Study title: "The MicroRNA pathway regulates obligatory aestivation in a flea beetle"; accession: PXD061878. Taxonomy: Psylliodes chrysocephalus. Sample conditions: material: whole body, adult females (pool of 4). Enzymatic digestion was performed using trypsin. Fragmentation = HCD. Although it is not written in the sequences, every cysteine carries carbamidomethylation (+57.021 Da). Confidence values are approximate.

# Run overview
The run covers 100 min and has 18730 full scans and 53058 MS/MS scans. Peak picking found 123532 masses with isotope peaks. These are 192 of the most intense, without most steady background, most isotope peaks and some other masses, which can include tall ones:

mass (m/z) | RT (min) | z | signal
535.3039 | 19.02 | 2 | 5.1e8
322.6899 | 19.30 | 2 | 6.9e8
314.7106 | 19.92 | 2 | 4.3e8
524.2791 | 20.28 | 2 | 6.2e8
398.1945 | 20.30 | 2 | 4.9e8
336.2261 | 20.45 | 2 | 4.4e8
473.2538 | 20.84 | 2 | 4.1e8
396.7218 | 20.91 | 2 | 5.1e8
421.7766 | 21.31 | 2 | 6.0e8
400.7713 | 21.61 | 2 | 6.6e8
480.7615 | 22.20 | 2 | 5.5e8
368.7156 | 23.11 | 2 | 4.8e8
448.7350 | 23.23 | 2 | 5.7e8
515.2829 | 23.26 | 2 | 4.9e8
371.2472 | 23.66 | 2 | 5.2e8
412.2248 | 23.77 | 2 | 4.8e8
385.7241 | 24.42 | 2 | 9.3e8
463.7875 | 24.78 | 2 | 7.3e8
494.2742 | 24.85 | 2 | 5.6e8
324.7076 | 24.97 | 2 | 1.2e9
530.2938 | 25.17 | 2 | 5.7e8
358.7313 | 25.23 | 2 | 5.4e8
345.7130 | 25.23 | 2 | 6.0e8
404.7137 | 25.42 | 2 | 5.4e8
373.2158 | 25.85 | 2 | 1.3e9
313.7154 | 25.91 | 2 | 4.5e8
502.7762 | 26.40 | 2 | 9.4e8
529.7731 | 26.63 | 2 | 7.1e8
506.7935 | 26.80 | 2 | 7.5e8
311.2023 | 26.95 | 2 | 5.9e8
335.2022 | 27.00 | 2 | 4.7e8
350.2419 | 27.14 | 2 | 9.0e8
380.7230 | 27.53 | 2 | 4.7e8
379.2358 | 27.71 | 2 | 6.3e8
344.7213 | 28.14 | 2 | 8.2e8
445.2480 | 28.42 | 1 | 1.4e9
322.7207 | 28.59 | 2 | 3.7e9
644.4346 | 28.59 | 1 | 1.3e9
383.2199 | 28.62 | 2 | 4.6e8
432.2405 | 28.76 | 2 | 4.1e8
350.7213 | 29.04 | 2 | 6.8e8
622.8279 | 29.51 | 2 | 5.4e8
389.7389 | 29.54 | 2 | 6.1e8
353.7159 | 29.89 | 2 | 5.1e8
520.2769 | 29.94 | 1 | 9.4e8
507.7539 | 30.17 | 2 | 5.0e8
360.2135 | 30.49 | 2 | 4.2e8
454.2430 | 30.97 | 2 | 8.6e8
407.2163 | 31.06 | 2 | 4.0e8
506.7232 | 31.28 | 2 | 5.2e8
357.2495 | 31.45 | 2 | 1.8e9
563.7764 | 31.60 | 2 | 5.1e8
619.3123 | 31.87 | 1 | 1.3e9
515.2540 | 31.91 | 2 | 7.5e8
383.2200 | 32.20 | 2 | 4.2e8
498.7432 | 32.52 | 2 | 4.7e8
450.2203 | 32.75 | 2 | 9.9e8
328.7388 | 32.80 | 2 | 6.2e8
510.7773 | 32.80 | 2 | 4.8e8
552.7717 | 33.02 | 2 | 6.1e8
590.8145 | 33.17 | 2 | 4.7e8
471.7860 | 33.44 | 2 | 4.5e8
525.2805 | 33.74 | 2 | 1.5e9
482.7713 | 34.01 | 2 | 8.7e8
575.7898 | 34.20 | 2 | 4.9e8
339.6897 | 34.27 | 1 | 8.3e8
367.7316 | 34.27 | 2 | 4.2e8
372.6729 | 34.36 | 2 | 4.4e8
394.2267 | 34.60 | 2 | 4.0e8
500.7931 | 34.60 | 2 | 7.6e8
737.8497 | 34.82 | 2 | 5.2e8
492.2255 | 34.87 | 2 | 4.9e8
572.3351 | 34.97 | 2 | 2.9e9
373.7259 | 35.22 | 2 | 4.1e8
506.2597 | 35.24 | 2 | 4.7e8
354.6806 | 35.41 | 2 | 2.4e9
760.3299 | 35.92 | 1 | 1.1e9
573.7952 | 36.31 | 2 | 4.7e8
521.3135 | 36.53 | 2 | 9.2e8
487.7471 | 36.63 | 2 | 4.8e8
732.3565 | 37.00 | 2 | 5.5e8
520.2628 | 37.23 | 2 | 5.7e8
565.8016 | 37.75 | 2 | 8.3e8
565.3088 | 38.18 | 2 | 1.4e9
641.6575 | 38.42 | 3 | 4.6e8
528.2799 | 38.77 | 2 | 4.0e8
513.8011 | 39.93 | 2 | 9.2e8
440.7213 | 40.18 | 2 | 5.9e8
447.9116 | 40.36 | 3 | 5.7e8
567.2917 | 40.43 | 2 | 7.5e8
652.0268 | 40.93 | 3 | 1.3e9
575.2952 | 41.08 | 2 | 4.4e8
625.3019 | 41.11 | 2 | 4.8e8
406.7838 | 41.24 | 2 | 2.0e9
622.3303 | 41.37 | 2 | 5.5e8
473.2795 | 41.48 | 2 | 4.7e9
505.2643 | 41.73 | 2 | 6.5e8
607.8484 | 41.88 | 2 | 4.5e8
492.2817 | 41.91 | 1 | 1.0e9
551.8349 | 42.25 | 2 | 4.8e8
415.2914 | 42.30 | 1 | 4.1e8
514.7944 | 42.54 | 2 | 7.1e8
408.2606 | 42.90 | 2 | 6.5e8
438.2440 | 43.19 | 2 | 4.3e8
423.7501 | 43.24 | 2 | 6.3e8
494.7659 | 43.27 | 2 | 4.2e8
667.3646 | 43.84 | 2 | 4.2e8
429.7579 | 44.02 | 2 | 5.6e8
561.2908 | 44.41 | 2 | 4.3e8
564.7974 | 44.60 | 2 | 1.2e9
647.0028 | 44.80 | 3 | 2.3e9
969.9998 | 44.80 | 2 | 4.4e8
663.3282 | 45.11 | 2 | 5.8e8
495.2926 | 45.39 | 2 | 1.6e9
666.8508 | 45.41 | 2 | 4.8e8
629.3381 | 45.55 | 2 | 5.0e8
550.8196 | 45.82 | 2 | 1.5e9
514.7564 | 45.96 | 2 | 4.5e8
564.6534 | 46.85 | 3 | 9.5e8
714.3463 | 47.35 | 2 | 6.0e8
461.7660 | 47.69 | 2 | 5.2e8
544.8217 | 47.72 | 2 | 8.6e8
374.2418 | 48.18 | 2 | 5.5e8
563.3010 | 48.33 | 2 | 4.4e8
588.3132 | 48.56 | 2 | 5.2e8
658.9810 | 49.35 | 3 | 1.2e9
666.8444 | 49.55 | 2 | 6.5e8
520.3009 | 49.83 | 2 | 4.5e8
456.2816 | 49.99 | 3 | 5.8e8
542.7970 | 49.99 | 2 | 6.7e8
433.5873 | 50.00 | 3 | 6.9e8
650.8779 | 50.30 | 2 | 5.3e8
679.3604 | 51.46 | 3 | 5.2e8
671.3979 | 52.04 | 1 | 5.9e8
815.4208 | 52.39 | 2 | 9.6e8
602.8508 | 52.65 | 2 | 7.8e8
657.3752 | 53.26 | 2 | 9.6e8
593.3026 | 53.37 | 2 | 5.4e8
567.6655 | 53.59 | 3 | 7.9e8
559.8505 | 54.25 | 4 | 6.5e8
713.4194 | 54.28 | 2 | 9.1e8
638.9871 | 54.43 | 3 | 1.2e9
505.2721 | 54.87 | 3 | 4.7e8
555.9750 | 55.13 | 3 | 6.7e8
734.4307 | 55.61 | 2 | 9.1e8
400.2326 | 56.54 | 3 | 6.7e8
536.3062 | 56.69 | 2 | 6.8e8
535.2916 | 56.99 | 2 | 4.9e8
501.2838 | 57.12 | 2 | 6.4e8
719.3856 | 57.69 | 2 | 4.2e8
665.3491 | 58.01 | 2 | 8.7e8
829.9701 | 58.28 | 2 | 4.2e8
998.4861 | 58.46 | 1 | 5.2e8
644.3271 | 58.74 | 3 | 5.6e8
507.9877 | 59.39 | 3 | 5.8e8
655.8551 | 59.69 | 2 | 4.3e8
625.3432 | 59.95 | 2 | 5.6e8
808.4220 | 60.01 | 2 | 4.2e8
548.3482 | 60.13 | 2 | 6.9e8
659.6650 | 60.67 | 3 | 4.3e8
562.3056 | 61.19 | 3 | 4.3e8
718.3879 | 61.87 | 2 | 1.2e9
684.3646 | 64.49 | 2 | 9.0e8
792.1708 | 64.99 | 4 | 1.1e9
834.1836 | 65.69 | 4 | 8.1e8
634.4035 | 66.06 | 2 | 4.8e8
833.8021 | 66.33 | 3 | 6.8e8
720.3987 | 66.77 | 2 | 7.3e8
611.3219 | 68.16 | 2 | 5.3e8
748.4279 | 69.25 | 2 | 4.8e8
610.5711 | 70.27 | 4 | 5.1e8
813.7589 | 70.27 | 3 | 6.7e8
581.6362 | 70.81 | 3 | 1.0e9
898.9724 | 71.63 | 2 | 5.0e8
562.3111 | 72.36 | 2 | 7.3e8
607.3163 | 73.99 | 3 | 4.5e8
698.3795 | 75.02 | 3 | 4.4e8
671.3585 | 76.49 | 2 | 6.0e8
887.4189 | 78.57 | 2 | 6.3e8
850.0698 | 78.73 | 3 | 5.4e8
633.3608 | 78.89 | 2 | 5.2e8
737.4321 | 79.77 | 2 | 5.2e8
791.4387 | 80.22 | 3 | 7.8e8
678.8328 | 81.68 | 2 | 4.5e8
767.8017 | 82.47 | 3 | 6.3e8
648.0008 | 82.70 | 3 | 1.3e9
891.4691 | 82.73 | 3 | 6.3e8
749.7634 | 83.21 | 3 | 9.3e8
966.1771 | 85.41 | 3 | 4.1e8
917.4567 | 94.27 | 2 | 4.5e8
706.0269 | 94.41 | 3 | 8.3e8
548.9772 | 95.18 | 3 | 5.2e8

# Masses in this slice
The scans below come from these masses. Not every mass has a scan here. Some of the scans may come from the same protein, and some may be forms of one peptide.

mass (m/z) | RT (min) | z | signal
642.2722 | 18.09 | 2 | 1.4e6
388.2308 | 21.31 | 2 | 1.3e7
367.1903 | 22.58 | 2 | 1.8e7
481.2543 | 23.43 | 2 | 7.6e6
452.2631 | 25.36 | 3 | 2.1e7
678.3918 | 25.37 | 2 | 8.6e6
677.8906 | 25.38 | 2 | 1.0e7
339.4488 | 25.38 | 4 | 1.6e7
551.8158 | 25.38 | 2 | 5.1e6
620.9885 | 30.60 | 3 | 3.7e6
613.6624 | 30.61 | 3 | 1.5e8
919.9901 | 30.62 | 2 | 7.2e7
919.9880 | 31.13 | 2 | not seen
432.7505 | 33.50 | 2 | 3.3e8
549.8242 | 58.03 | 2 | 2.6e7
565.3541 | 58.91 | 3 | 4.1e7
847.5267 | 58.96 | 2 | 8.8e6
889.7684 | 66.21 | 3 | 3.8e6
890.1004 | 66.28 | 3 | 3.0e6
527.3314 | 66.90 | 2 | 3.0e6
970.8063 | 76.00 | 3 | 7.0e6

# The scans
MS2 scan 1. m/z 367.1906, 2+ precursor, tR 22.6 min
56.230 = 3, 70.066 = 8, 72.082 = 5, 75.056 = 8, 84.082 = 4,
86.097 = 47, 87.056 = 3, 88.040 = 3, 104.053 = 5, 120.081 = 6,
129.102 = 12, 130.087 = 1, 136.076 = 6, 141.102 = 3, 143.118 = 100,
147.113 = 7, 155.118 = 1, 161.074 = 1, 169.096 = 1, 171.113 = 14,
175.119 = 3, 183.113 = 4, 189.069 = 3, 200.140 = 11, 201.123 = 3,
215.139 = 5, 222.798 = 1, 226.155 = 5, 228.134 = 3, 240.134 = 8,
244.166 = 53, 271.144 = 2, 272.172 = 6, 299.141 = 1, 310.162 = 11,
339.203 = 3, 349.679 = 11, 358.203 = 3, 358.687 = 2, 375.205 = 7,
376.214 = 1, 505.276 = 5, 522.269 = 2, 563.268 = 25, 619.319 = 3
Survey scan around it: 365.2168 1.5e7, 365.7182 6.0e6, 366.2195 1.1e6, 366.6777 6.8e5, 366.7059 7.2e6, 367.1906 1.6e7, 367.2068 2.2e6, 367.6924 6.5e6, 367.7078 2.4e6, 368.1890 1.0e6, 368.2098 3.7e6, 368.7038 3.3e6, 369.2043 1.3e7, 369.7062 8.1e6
Marked peaks:
y(1) +K	147.113
y(2) +P	244.166
y(3) +M	375.205
y(5) +GM	563.268
b(2) +GI	171.113
b(3) +G	228.134
y(1)-18	129.102
y(1)-17	130.087
y(2)-18	226.155
a(2)	143.118
a(3)	200.140
GM-28 internal	161.074
GM internal	189.069
Imm-P	70.066
Imm-K-17	84.082
Imm-L/I	86.097
Imm-M	104.053
Proposed sequence: GIGMMPK
Probability: 0.65
Protein: Coronin (PSYICH_LOCUS3193, A0A9P0CIT1), if the peptide is right

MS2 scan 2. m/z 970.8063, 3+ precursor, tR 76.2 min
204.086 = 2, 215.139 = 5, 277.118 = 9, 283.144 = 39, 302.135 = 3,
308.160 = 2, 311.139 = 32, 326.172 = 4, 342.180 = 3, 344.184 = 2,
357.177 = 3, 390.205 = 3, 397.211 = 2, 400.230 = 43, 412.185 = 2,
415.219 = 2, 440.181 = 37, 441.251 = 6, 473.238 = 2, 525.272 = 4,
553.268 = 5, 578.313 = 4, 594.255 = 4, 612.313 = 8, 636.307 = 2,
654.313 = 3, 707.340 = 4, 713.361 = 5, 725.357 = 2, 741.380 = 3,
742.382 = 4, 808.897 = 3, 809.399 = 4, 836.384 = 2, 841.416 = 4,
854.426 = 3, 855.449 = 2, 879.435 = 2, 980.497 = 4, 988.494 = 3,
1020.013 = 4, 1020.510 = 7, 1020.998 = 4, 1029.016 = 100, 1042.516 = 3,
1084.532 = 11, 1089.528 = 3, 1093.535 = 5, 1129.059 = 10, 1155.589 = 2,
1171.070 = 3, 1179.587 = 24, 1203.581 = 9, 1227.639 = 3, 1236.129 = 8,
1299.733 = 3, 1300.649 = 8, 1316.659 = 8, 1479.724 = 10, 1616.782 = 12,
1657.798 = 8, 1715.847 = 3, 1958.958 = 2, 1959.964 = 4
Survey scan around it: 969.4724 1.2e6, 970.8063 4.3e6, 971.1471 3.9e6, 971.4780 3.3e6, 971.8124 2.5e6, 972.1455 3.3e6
Marked peaks:
y(3) +PQR	400.230
y(5) +PD	612.313
y(6) +T	713.361
y(6)^2	357.177
y(7) +Q	841.416
y(8) +F	988.494
y(9) +T	1089.528
y(10) +N	1203.581
y(11) +I	1316.659
y(12) +Y	1479.724
y(13) +H	1616.782
y(13)^2	808.897
y(14) +V	1715.847
y(16) +PF	1959.964
y(16)^2	980.497
y(17)^2 +P	1029.016
y(18)^2 +E	1093.535
y(19)^2 +A	1129.059
y(20)^2 +T	1179.587
y(21)^2 +I	1236.129
y(22)^2 +E	1300.649
b(2) +YF	311.139
b(3) +E	440.181
b(4) +I	553.268
b(5) +T	654.313
b(6) +A	725.357
b(14)^2	854.426
y(17)-18^2	1020.013
y(17)-17^2	1020.510
y(18)-18^2	1084.532
y(20)-17^2	1171.070
b(5)-18	636.307
b(6)-18	707.340
b(7)-18	836.384
a(2)	283.144
a(3)	412.185
a(4)	525.272
IT internal	215.139
FE internal	277.118
TAE internal	302.135
EIT-18 internal	326.172
PPF internal	342.180
EIT internal	344.184
FEI internal	390.205
EITA internal	415.219
PPFV internal	441.251
PPFVH internal	578.313
y(13)^2 isotope	809.399
Proposed sequence: YFEITAEPPFVHYINTFQTPDPQR
Probability: 0.99
Protein: Coronin (PSYICH_LOCUS3193, A0A9P0CIT1)

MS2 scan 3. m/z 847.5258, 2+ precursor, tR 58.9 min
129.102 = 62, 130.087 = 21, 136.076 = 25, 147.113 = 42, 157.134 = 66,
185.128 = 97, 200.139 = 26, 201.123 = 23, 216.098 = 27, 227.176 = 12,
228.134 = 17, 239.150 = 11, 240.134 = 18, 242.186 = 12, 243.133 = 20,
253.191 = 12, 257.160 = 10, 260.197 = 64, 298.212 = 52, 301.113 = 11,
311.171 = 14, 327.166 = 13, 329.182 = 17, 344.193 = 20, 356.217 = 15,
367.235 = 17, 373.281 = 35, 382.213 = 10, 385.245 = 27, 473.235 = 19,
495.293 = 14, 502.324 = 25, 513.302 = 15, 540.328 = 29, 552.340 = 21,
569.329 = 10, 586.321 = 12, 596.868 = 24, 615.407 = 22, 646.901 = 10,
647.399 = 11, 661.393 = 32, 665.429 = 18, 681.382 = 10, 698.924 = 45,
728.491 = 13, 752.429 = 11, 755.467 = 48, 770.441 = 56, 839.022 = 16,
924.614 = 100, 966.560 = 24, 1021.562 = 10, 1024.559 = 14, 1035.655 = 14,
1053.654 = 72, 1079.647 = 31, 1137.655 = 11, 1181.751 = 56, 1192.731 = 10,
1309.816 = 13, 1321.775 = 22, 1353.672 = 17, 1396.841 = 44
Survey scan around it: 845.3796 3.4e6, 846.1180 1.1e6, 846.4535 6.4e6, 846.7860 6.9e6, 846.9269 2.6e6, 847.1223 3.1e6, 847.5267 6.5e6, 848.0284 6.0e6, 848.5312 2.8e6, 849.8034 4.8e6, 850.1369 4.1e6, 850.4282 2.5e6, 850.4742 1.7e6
Marked peaks:
y(1) +K	147.113
y(2) +L	260.197
y(3) +I	373.281
y(4) +E	502.324
y(5) +L	615.407
y(6) +I	728.491
y(8) +PV	924.614
y(9) +E	1053.654
y(10) +K	1181.751
y(11) +Q	1309.816
y(12) +S	1396.841
y(12)^2	698.924
y(13)^2 +I	755.467
b(2) +AI	185.128
b(3) +I	298.212
b(4) +S	385.245
b(5) +Q	513.302
b(7) +KE	770.441
b(9) +PV	966.560
b(10) +I	1079.647
b(10)^2	540.328
b(11) +L	1192.731
b(11)^2	596.868
b(12) +E	1321.775
b(12)^2	661.393
y(1)-18	129.102
y(1)-17	130.087
y(2)-18	242.186
y(11)-17^2	646.901
b(4)-18	367.235
b(5)-18	495.293
b(7)-18	752.429
a(2)	157.134
parent-17^2	839.022
IS internal	201.123
SQ internal	216.098
II internal	227.176
LE internal	243.133
QK internal	257.160
ISQ-18 internal	311.171
ISQ internal	329.182
SQK internal	344.193
ILE internal	356.217
SQKE internal	473.235
PVILE internal	552.340
y(11)-17^2 isotope	647.399
Proposed sequence: AIISQKEPVILEILK
Probability: 0.99
Protein: V-type proton ATPase subunit G (PSYICH_LOCUS2577, A0A9P0CMW5)

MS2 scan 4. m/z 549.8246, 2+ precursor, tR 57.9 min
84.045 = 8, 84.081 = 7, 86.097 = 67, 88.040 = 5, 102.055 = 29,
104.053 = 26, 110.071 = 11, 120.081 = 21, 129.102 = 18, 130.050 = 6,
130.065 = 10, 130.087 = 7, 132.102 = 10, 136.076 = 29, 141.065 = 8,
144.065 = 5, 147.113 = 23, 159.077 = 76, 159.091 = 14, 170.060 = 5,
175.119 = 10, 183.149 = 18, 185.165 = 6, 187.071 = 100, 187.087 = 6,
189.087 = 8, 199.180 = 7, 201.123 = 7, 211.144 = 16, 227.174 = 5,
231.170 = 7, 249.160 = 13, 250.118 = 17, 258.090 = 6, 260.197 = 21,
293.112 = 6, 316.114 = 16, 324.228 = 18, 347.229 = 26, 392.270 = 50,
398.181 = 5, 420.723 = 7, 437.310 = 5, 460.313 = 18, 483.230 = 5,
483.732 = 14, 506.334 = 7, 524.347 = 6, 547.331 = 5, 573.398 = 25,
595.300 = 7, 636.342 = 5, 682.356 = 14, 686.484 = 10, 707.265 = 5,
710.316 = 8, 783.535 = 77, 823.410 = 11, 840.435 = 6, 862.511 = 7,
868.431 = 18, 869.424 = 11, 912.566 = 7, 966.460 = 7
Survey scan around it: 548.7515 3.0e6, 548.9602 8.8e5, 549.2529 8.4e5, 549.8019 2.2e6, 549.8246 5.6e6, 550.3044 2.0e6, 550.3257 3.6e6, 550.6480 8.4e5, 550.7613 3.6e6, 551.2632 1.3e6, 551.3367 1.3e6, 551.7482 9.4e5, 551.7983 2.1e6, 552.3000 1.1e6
Marked peaks:
y(1) +K	147.113
y(2) +L	260.197
y(3) +S	347.229
y(4) +I	460.313
y(5) +L	573.398
y(6) +I	686.484
y(7) +P	783.535
y(7)^2	392.270
b(2) +DA	187.071
b(3) +E	316.114
y(1)-18	129.102
y(1)-17	130.087
a(1)	88.040
a(2)	159.077
PI-28 internal	183.149
IL-28 internal	199.180
IS internal	201.123
PI internal	211.144
IL internal	227.174
PIL internal	324.228
PILI internal	437.310
PILIS internal	524.347
Imm-E-18	84.045
Imm-K-17	84.081
Imm-L/I	86.097
Imm-E	102.055
Proposed sequence: DAEPILISLK
Probability: 0.99
Protein: Coronin (PSYICH_LOCUS3193, A0A9P0CIT1)

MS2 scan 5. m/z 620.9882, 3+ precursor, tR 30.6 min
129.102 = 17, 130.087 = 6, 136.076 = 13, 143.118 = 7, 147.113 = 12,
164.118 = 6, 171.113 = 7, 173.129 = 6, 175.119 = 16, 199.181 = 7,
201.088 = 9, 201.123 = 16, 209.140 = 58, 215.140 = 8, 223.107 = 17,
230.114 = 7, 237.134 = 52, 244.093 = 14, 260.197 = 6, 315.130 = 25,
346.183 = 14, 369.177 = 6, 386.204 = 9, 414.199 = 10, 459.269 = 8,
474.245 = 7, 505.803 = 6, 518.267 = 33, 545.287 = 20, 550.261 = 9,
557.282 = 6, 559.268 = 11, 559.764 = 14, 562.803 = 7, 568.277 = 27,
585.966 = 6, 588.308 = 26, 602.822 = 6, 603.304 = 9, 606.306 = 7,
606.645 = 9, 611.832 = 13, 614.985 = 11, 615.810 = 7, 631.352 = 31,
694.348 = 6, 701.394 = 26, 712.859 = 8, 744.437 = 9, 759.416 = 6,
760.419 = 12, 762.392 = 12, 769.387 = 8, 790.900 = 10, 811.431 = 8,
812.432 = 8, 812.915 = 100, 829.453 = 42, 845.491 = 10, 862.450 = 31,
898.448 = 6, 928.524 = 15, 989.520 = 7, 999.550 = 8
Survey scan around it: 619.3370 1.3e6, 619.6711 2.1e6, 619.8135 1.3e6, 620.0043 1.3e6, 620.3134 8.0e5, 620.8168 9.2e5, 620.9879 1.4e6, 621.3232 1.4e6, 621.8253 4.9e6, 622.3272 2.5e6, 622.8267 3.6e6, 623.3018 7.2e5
Marked peaks: -
Proposed sequence: unknown

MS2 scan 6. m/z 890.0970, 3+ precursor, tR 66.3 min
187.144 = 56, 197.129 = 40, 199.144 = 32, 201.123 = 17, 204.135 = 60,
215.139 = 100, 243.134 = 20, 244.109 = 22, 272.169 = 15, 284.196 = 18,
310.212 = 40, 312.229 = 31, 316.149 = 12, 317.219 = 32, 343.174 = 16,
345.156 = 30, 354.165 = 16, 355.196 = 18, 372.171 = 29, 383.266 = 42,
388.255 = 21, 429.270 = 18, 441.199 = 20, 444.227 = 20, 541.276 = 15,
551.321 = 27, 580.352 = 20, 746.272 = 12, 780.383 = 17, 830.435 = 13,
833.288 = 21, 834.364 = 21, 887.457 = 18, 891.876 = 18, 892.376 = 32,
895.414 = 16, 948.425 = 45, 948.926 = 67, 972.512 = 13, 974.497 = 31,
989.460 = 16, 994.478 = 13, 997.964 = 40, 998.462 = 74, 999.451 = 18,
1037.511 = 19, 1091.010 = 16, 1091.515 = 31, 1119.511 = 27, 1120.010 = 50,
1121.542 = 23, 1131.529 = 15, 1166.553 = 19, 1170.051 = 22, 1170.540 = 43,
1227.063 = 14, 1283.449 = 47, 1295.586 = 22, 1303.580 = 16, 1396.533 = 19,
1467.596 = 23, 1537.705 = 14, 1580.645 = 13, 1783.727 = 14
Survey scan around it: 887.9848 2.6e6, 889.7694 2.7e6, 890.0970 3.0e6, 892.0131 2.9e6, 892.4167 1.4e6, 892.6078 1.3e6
Marked peaks:
y(2) +GK	204.135
y(3) +I	317.219
y(4) +A	388.255
y(5) +Y	551.321
y(7) +ND	780.383
y(8) +D	895.414
y(9) +V	994.478
y(10) +H	1131.529
y(12) +GD	1303.580
y(15)^2 +NSY	834.364
y(16)^2 +D	891.876
y(17)^2 +I	948.425
y(18)^2 +V	997.964
y(19)^2 +W	1091.010
y(20)^2 +G	1119.511
y(21)^2 +T	1170.051
b(2) +LT	215.139
b(4) +IT	429.270
y(18)-17^2	989.460
b(2)-18	197.129
b(3)-18	310.212
a(2)	187.144
GWV internal	343.174
TGW internal	345.156
TGWV internal	444.227
y(16)^2 isotope	892.376
y(17)^2 isotope	948.926
y(18)^2 isotope	998.462
y(19)^2 isotope	1091.515
y(20)^2 isotope	1120.010
Proposed sequence: LTITGWVIDNSYGDHVDNDYAIGK via the M+2 peak
Probability: 0.95
Protein: endo-polygalacturonase (PSYICH_LOCUS5993, A0A9P0GBT4)

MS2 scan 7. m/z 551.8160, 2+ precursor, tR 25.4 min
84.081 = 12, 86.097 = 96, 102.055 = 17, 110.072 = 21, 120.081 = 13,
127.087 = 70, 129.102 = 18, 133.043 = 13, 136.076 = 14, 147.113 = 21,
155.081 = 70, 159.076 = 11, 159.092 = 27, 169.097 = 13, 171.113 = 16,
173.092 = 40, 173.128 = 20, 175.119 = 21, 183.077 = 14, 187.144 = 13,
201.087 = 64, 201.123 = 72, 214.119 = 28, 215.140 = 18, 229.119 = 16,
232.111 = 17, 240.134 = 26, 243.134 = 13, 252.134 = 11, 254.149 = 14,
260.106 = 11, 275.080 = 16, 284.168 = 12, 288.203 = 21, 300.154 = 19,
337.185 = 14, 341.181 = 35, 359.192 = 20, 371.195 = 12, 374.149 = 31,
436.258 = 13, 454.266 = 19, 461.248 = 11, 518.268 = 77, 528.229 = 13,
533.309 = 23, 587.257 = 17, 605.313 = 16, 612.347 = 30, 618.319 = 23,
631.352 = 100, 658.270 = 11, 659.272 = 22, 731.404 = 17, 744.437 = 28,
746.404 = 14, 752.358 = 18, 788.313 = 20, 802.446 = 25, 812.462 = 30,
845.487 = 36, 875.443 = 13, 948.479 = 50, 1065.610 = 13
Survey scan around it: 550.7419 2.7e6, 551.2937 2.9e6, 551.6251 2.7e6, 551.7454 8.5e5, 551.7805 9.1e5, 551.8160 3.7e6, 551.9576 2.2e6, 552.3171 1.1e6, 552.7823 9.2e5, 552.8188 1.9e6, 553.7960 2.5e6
Marked peaks:
y(1) +R	175.119
y(4) +TQG	461.248
y(5) +G	518.268
y(6) +I	631.352
y(7) +I	744.437
y(8) +T	845.487
b(2) +GT	159.076
b(4) +VT	359.192
b(3)-18	240.134
b(4)-18	341.181
b(5)-18	454.266
Imm-L/I	86.097
Proposed sequence: GTVTIIGTQGR
Probability: 0.99
Protein: Uncharacterized protein (PSYICH_LOCUS1754, A0A9P0CJC7)

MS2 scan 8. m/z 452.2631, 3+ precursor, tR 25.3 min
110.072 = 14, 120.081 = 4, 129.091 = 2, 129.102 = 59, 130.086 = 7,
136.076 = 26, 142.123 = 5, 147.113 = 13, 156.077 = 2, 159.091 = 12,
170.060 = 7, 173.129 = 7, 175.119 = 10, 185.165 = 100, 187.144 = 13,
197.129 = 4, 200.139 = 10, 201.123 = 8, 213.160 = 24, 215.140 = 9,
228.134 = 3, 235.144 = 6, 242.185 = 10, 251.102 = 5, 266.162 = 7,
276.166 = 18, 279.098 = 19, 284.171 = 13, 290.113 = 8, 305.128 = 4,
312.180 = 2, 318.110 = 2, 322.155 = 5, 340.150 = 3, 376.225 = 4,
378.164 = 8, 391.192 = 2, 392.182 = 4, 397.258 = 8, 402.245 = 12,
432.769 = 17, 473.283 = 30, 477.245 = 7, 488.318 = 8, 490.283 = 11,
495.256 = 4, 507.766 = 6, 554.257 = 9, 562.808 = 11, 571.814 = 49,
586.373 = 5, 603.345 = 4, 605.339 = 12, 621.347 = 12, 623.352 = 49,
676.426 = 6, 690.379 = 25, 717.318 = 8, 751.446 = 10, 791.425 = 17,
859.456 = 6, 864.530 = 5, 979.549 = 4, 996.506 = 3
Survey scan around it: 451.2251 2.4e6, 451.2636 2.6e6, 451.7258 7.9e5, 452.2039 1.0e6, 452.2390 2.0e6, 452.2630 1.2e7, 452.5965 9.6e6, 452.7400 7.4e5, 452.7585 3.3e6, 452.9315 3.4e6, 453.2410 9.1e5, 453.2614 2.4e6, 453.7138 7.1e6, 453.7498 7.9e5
Marked peaks:
y(1) +K	147.113
y(2) +H	284.171
y(3) +I	397.258
y(5) +PE	623.352
y(5)^2	312.180
y(6) +K	751.446
y(7) +I	864.530
y(7)^2	432.769
y(8) +D	979.549
y(8)^2	490.283
y(9)^2 +Y	571.814
y(10)^2 +V	621.347
b(2) +LV	213.160
b(3) +Y	376.225
y(1)-18	129.102
y(1)-17	130.086
y(2)-18	266.162
y(5)-18	605.339
y(9)-18^2	562.808
a(2)	185.165
IK internal	242.185
YD-28 internal	251.102
YD internal	279.098
VYD internal	378.164
YDI internal	392.182
PEIH internal	477.245
Imm-H	110.072
Imm-Y	136.076
Proposed sequence: LVYDIKPEIHK
Probability: 0.99
Protein: V-type proton ATPase subunit G (PSYICH_LOCUS2577, A0A9P0CMW5)
Probable second peptide in the scan: ITSDLSIR [z=2] - y(1) 175.119, b(2) 215.140, y(4) 488.318, y(5) 603.345, y(6) 690.379, y(7) 791.425

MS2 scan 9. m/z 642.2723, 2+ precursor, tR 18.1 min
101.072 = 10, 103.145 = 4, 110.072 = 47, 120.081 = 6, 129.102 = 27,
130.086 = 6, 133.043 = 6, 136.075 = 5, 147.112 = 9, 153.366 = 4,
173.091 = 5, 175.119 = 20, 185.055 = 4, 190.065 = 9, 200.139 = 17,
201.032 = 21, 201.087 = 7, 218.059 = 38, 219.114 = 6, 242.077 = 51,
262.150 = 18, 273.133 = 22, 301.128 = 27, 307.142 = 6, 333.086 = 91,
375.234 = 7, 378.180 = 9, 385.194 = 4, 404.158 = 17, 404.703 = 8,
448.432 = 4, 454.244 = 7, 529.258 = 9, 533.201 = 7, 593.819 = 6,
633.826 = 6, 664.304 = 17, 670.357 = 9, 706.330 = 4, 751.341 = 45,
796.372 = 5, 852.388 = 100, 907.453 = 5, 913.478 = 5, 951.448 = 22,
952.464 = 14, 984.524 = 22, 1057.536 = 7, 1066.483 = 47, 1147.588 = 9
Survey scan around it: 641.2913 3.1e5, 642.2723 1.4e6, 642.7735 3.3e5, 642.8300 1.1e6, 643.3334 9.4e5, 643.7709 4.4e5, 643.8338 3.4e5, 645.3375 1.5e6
Marked peaks:
y(1) +R	175.119
y(2) +S	262.150
y(3) +I	375.234
y(5) +CE	664.304
y(6) +S	751.341
y(7) +T	852.388
y(8) +V	951.448
y(9) +D	1066.483
b(2) +GC	218.059
b(3) +D	333.086
b(5) +VT	533.201
a(2)	190.065
Imm-C(cam)	133.043
Proposed sequence: GCDVTSCEISR
Probability: 0.99
Protein: Coronin (PSYICH_LOCUS3193, A0A9P0CIT1)

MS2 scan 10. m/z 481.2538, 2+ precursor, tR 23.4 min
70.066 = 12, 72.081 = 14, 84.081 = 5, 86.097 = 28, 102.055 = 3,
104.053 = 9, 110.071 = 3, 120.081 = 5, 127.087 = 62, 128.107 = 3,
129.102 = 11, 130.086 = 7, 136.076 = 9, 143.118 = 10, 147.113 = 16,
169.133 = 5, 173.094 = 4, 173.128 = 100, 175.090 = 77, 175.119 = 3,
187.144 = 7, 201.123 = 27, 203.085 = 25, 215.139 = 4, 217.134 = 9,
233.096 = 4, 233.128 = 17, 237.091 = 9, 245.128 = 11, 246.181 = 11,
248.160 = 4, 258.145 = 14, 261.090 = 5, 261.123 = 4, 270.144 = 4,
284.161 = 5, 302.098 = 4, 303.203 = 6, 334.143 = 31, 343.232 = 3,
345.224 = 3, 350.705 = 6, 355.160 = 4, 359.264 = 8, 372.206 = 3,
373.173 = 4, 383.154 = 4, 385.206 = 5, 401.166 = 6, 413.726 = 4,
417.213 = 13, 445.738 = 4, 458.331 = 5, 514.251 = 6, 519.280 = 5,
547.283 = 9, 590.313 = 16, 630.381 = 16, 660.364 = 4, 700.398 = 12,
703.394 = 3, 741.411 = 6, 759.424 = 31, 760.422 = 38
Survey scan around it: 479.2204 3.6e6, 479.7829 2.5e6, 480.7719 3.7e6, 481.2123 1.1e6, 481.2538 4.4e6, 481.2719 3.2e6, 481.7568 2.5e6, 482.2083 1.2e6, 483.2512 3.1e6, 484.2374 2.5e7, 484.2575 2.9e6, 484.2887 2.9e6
Marked peaks:
y(1) +K	147.113
y(2) +V	246.181
y(3) +I	359.264
y(4) +V	458.331
y(6) +GD	630.381
y(7) +E	759.424
y(8)^2 +M	445.738
b(2) +AM	203.085
y(1)-18	129.102
y(1)-17	130.086
y(7)-18	741.411
a(2)	175.090
EGD internal	302.098
GDVI internal	385.206
EGDV internal	401.166
Imm-V	72.081
Imm-K-17	84.081
Imm-L/I	86.097
Imm-E	102.055
Imm-M	104.053
Proposed sequence: AMEGDVIVK
Probability: 0.99
Protein: Coronin (PSYICH_LOCUS3193, A0A9P0CIT1)
Probable second peptide in the scan: SLGIASEGVK [z=2] - b(2) 201.123, b(3) 258.145, y(3) 303.203, y(5) 519.280, y(6) 590.313, y(7) 703.394, y(8) 760.422

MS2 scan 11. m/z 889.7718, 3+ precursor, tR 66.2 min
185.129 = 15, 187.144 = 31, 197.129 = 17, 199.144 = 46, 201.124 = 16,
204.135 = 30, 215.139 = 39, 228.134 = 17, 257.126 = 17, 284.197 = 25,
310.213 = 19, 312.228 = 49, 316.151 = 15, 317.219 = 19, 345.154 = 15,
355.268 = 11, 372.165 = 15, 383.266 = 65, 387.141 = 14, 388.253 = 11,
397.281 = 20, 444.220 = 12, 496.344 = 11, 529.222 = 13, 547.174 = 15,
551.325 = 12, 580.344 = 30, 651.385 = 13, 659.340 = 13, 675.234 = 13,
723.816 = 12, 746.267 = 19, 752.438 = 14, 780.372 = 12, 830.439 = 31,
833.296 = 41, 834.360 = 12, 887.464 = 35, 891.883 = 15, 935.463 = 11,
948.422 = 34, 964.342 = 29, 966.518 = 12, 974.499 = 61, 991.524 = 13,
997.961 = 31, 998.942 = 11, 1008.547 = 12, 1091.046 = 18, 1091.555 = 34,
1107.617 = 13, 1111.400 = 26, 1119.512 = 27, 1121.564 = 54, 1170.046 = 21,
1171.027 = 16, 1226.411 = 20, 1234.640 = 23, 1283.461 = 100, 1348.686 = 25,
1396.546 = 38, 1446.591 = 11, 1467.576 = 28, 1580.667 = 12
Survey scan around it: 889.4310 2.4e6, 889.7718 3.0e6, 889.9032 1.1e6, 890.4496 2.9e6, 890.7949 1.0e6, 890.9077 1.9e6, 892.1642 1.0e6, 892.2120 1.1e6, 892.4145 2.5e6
Marked peaks:
y(2) +GK	204.135
y(3) +I	317.219
y(4) +A	388.253
y(5) +Y	551.325
y(16)^2	891.883
y(17)^2 +I	948.422
y(18)^2 +V	997.961
y(20)^2 +GW	1119.512
y(21)^2 +T	1170.046
b(2) +LT	215.139
b(2)-18	197.129
b(3)-18	310.213
a(2)	187.144
TGW internal	345.154
Proposed sequence: LTITGWVIDNSYGDHVDNDYAIGK via the M+1 peak
Probability: 0.90
Protein: endo-polygalacturonase (PSYICH_LOCUS5993, A0A9P0GBT4)

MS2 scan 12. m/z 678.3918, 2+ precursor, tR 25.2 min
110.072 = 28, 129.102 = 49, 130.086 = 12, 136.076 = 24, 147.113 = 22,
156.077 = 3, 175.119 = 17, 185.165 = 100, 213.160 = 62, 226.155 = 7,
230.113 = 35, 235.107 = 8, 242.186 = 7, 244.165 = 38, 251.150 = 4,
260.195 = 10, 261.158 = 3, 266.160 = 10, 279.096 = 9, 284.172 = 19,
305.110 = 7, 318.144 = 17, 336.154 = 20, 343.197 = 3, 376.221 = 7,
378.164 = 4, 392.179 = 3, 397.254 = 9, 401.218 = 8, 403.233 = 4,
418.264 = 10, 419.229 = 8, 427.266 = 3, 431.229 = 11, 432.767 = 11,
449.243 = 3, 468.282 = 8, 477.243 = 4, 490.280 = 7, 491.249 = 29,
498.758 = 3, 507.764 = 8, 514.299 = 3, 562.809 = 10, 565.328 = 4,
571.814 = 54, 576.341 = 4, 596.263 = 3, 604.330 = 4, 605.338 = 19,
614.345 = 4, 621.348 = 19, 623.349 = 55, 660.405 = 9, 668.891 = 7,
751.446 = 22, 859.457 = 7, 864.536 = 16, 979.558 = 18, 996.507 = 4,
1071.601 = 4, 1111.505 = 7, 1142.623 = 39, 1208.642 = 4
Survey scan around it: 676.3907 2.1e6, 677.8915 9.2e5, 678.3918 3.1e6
Marked peaks:
y(1) +K	147.113
y(2) +H	284.172
y(3) +I	397.254
y(5) +PE	623.349
y(6) +K	751.446
y(7) +I	864.536
y(7)^2	432.767
y(8) +D	979.558
y(8)^2	490.280
y(9) +Y	1142.623
y(9)^2	571.814
y(10)^2 +V	621.348
b(2) +LV	213.160
b(3) +Y	376.221
b(4) +D	491.249
b(5) +I	604.330
b(9)	1071.601
y(1)-18	129.102
y(1)-17	130.086
y(2)-18	266.160
y(5)-18	605.338
y(9)-18^2	562.809
a(2)	185.165
a(5)	576.341
parent-18^2	668.891
KP internal	226.155
IK internal	242.186
IH internal	251.150
YD internal	279.096
VYD internal	378.164
YDI internal	392.179
IKPE internal	468.282
PEIH internal	477.243
Imm-H	110.072
Imm-Y	136.076
Proposed sequence: LVYDIKPEIHK via the M+1 peak
Probability: 0.99
Protein: V-type proton ATPase subunit G (PSYICH_LOCUS2577, A0A9P0CMW5)

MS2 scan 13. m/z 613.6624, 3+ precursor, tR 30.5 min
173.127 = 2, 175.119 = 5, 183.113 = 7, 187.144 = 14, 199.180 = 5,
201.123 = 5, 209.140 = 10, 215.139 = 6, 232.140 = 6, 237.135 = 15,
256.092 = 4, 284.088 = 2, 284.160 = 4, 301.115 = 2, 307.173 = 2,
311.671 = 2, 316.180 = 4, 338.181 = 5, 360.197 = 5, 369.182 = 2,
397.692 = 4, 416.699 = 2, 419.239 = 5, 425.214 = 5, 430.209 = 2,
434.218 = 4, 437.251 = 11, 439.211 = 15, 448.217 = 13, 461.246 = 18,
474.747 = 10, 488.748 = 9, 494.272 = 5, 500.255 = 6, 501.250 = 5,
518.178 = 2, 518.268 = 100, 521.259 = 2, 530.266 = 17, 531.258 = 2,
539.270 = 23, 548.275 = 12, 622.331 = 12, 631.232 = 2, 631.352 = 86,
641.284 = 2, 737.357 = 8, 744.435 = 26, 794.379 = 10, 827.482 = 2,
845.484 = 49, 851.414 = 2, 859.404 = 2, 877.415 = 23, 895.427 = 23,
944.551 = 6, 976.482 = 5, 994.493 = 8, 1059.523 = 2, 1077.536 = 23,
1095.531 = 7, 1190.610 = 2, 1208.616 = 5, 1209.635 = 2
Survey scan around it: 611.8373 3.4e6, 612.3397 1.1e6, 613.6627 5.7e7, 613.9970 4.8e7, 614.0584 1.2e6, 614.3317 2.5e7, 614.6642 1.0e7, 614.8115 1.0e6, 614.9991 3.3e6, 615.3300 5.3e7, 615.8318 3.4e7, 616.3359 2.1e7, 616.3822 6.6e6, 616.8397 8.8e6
Compared with scan 7, this peptide measures about 736.35 Da heavier. Shared peaks include that scan's y(1), y(4), y(5), y(6), y(7) and y(8). Moved by the same mass: that scan's b(2) to 895.427 (b(9) here).
Marked peaks:
y(1) +R	175.119
y(2) +G	232.140
y(3) +Q	360.197
y(4) +T	461.246
y(5) +G	518.268
y(6) +I	631.352
y(6)^2	316.180
y(7) +I	744.435
y(8) +T	845.484
y(9) +V	944.551
b(2) +HV	237.135
b(3) +T	338.181
b(4) +V	437.251
b(5) +G	494.272
b(6) +Q	622.331
b(6)^2	311.671
b(7) +D	737.357
b(7)^2	369.182
b(8) +G	794.379
b(8)^2	397.692
b(9) +T	895.427
b(9)^2	448.217
b(10) +V	994.493
b(11)^2 +T	548.275
b(12) +I	1208.616
y(5)-18	500.255
y(6)-18^2	307.173
b(4)-18	419.239
b(9)-18	877.415
b(9)-18^2	439.211
b(10)-18	976.482
b(10)-18^2	488.748
b(11)-18	1077.536
b(11)-18^2	539.270
b(12)-18	1190.610
a(2)	209.140
VT-28 internal	173.127
VT-18 internal	183.113
TI-28 internal	187.144
VT internal	201.123
TI internal	215.139
GQD internal	301.115
Proposed sequence: HVTVGQDGTVTIIGTQGR
Probability: 0.99
Protein: Uncharacterized protein (PSYICH_LOCUS1754, A0A9P0CJC7)

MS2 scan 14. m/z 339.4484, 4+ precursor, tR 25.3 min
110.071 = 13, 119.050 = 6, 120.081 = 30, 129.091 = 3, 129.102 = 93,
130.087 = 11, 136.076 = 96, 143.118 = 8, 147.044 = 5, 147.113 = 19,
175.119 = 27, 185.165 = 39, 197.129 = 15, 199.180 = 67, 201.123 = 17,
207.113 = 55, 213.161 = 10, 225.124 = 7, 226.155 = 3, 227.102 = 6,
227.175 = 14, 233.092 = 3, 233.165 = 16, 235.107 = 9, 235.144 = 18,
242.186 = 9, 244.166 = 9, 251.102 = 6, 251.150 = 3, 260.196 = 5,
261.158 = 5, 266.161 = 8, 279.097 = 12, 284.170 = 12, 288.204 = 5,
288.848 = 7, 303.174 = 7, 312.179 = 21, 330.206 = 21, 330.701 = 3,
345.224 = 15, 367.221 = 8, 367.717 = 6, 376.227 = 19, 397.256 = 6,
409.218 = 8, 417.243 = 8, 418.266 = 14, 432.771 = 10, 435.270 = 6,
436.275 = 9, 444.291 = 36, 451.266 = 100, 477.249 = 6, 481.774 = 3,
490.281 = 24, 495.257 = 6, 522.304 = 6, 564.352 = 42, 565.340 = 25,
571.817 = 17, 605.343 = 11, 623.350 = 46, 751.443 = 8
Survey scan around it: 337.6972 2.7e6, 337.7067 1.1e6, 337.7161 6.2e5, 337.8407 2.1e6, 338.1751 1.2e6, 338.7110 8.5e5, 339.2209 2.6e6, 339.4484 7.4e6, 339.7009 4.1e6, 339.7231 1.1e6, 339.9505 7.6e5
The same neutral mass as scan 8, in a different charge state and at about the same time. Recurring here: scan 8's y(2), y(3), y(5), y(5)^2, y(6), y(7)^2, y(8)^2 and y(9)^2.
Marked peaks:
y(1) +K	147.113
y(2) +H	284.170
y(3) +I	397.256
y(5) +PE	623.350
y(5)^2	312.179
y(6) +K	751.443
y(6)^3	251.150
y(7)^2 +I	432.771
y(7)^3	288.848
y(8)^2 +D	490.281
y(9)^2 +Y	571.817
b(2) +LV	213.161
b(3) +Y	376.227
y(1)-18	129.102
y(1)-17	130.087
y(2)-18	266.161
y(5)-18	605.343
y(5)-18^2	303.174
y(6)-18^2	367.221
y(6)-17^2	367.717
y(8)-17^2	481.774
a(2)	185.165
PEIH internal	477.249
Imm-H	110.071
Imm-Y	136.076
Proposed sequence: LVYDIKPEIHK
Probability: 0.99
Protein: V-type proton ATPase subunit G (PSYICH_LOCUS2577, A0A9P0CMW5)

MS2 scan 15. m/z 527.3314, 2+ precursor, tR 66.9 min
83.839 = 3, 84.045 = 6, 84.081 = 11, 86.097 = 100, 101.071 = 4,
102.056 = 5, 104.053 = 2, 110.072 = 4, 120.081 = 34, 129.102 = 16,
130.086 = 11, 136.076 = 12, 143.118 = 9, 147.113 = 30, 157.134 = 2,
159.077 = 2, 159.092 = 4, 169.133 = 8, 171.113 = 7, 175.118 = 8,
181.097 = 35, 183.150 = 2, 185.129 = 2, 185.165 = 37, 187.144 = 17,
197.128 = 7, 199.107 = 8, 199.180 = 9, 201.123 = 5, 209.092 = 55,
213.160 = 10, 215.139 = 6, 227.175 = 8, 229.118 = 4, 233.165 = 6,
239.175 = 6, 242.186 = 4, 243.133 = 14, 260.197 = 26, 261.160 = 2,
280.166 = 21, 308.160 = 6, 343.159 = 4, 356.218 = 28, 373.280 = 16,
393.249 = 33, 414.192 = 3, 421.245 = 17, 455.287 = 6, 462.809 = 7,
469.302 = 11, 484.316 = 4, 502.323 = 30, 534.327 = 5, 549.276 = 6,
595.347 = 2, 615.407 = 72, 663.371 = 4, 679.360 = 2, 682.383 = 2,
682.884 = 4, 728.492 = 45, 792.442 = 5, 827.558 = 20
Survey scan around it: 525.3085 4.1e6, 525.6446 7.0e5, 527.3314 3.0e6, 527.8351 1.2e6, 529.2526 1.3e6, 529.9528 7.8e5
Compared with scan 3, this peptide measures about 640.39 Da lighter. The peaks in common include that scan's y(1), y(2), y(3), y(4), y(5) and y(6).
Marked peaks:
y(1) +K	147.113
y(2) +L	260.197
y(3) +I	373.280
y(4) +E	502.323
y(5) +L	615.407
y(6) +I	728.492
y(7) +V	827.558
y(8)^2 +P	462.809
y(1)-18	129.102
y(1)-17	130.086
y(2)-18	242.186
y(4)-18	484.316
b(2)-18	209.092
b(3)-18	308.160
b(4)-18	421.245
b(5)-18	534.327
b(6)-18	663.371
a(1)	102.056
a(2)	199.107
PV-28 internal	169.133
VI-28 internal	185.165
PV internal	197.128
IL-28 internal	199.180
VI internal	213.160
LE-28 internal	215.139
IL internal	227.175
LE internal	243.133
ILE internal	356.218
VILE internal	455.287
ILEI internal	469.302
Imm-E-18	84.045
Imm-K-17	84.081
Imm-L/I	86.097
Proposed sequence: EPVILEILK
Probability: 0.99
Protein: V-type proton ATPase subunit G (PSYICH_LOCUS2577, A0A9P0CMW5)

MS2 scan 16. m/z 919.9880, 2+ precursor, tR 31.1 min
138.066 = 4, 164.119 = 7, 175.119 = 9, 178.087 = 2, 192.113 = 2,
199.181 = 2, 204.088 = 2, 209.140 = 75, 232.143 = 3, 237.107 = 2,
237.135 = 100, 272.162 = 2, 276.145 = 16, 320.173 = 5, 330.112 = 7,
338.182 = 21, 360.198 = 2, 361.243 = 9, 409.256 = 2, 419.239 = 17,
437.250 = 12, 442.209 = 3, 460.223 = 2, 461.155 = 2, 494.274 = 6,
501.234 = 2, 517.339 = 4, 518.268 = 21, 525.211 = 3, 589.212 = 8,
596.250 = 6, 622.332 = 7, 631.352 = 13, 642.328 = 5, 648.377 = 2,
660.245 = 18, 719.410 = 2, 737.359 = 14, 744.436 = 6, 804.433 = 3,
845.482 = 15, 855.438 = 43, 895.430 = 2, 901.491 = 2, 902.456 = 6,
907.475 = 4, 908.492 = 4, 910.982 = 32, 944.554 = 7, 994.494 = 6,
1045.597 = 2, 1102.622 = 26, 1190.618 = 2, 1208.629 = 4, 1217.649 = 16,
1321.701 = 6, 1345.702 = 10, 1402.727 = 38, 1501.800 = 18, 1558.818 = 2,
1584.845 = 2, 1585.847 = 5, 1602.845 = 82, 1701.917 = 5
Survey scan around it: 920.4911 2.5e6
The same neutral mass as scan 13, in a different charge state. Recurring here: that scan's y(1), y(2), y(3), y(5), y(6), y(7), y(8) and y(9).
Marked peaks:
y(1) +R	175.119
y(2) +G	232.143
y(3) +Q	360.198
y(5) +GT	518.268
y(6) +I	631.352
y(7) +I	744.436
y(8) +T	845.482
y(9) +V	944.554
y(10) +T	1045.597
y(11) +G	1102.622
y(12) +D	1217.649
y(13) +Q	1345.702
y(14) +G	1402.727
y(15) +V	1501.800
y(16) +T	1602.845
y(17) +V	1701.917
b(2) +HV	237.135
b(3) +T	338.182
b(4) +V	437.250
b(5) +G	494.274
b(6) +Q	622.332
b(7) +D	737.359
b(9) +GT	895.430
b(10) +V	994.494
b(12) +TI	1208.629
b(13) +I	1321.701
y(16)-18	1584.845
b(3)-18	320.173
b(4)-18	419.239
b(12)-18	1190.618
a(2)	209.140
a(4)	409.256
parent-18^2	910.982
IGT internal	272.162
Proposed sequence: HVTVGQDGTVTIIGTQGR
Probability: 0.99
Protein: Uncharacterized protein (PSYICH_LOCUS1754, A0A9P0CJC7)

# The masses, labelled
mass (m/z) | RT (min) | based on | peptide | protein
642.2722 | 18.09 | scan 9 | GCDVTSCEISR | Coronin (A0A9P0CIT1)
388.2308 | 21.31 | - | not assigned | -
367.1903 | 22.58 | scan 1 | GIGMMPK (uncertain) | Coronin (A0A9P0CIT1), if the peptide is right
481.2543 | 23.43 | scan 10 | AMEGDVIVK | Coronin (A0A9P0CIT1)
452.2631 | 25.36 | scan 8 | LVYDIKPEIHK | V-type proton ATPase subunit G (A0A9P0CMW5)
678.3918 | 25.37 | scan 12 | LVYDIKPEIHK via the M+1 peak | V-type proton ATPase subunit G (A0A9P0CMW5)
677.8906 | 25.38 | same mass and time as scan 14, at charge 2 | LVYDIKPEIHK | V-type proton ATPase subunit G (A0A9P0CMW5)
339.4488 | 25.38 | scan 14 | LVYDIKPEIHK | V-type proton ATPase subunit G (A0A9P0CMW5)
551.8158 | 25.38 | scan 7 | GTVTIIGTQGR | Uncharacterized protein (A0A9P0CJC7)
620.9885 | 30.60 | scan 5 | not assigned | -
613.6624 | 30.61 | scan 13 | HVTVGQDGTVTIIGTQGR | Uncharacterized protein (A0A9P0CJC7)
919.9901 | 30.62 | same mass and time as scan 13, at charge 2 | HVTVGQDGTVTIIGTQGR | Uncharacterized protein (A0A9P0CJC7)
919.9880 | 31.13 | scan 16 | HVTVGQDGTVTIIGTQGR | Uncharacterized protein (A0A9P0CJC7)
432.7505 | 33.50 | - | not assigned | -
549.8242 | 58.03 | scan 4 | DAEPILISLK | Coronin (A0A9P0CIT1)
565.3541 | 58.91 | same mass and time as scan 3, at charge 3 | AIISQKEPVILEILK | V-type proton ATPase subunit G (A0A9P0CMW5)
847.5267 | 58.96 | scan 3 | AIISQKEPVILEILK | V-type proton ATPase subunit G (A0A9P0CMW5)
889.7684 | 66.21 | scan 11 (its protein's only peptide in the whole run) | LTITGWVIDNSYGDHVDNDYAIGK via the M+1 peak | endo-polygalacturonase (A0A9P0GBT4) (rests on one peptide)
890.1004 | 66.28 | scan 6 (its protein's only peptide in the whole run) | LTITGWVIDNSYGDHVDNDYAIGK via the M+2 peak | endo-polygalacturonase (A0A9P0GBT4) (rests on one peptide)
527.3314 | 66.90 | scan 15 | EPVILEILK | V-type proton ATPase subunit G (A0A9P0CMW5)
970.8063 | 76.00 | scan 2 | YFEITAEPPFVHYINTFQTPDPQR | Coronin (A0A9P0CIT1)

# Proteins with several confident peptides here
- Scans 2, 4, 9 and 10: 4 peptides of Coronin (PSYICH_LOCUS3193, A0A9P0CIT1). These scans cover residues 291-314, 323-333, 382-391 and 456-464 of its 508 residues. Scan 1 may belong here too.
- Scans 3, 8, 12, 14 and 15: 3 peptides of V-type proton ATPase subunit G (PSYICH_LOCUS2577, A0A9P0CMW5). These scans cover residues 88-113 of its 117 residues.
- Scans 7, 13 and 16: 2 peptides of Uncharacterized protein (PSYICH_LOCUS1754, A0A9P0CJC7). These scans cover residues 23-40 of its 466 residues.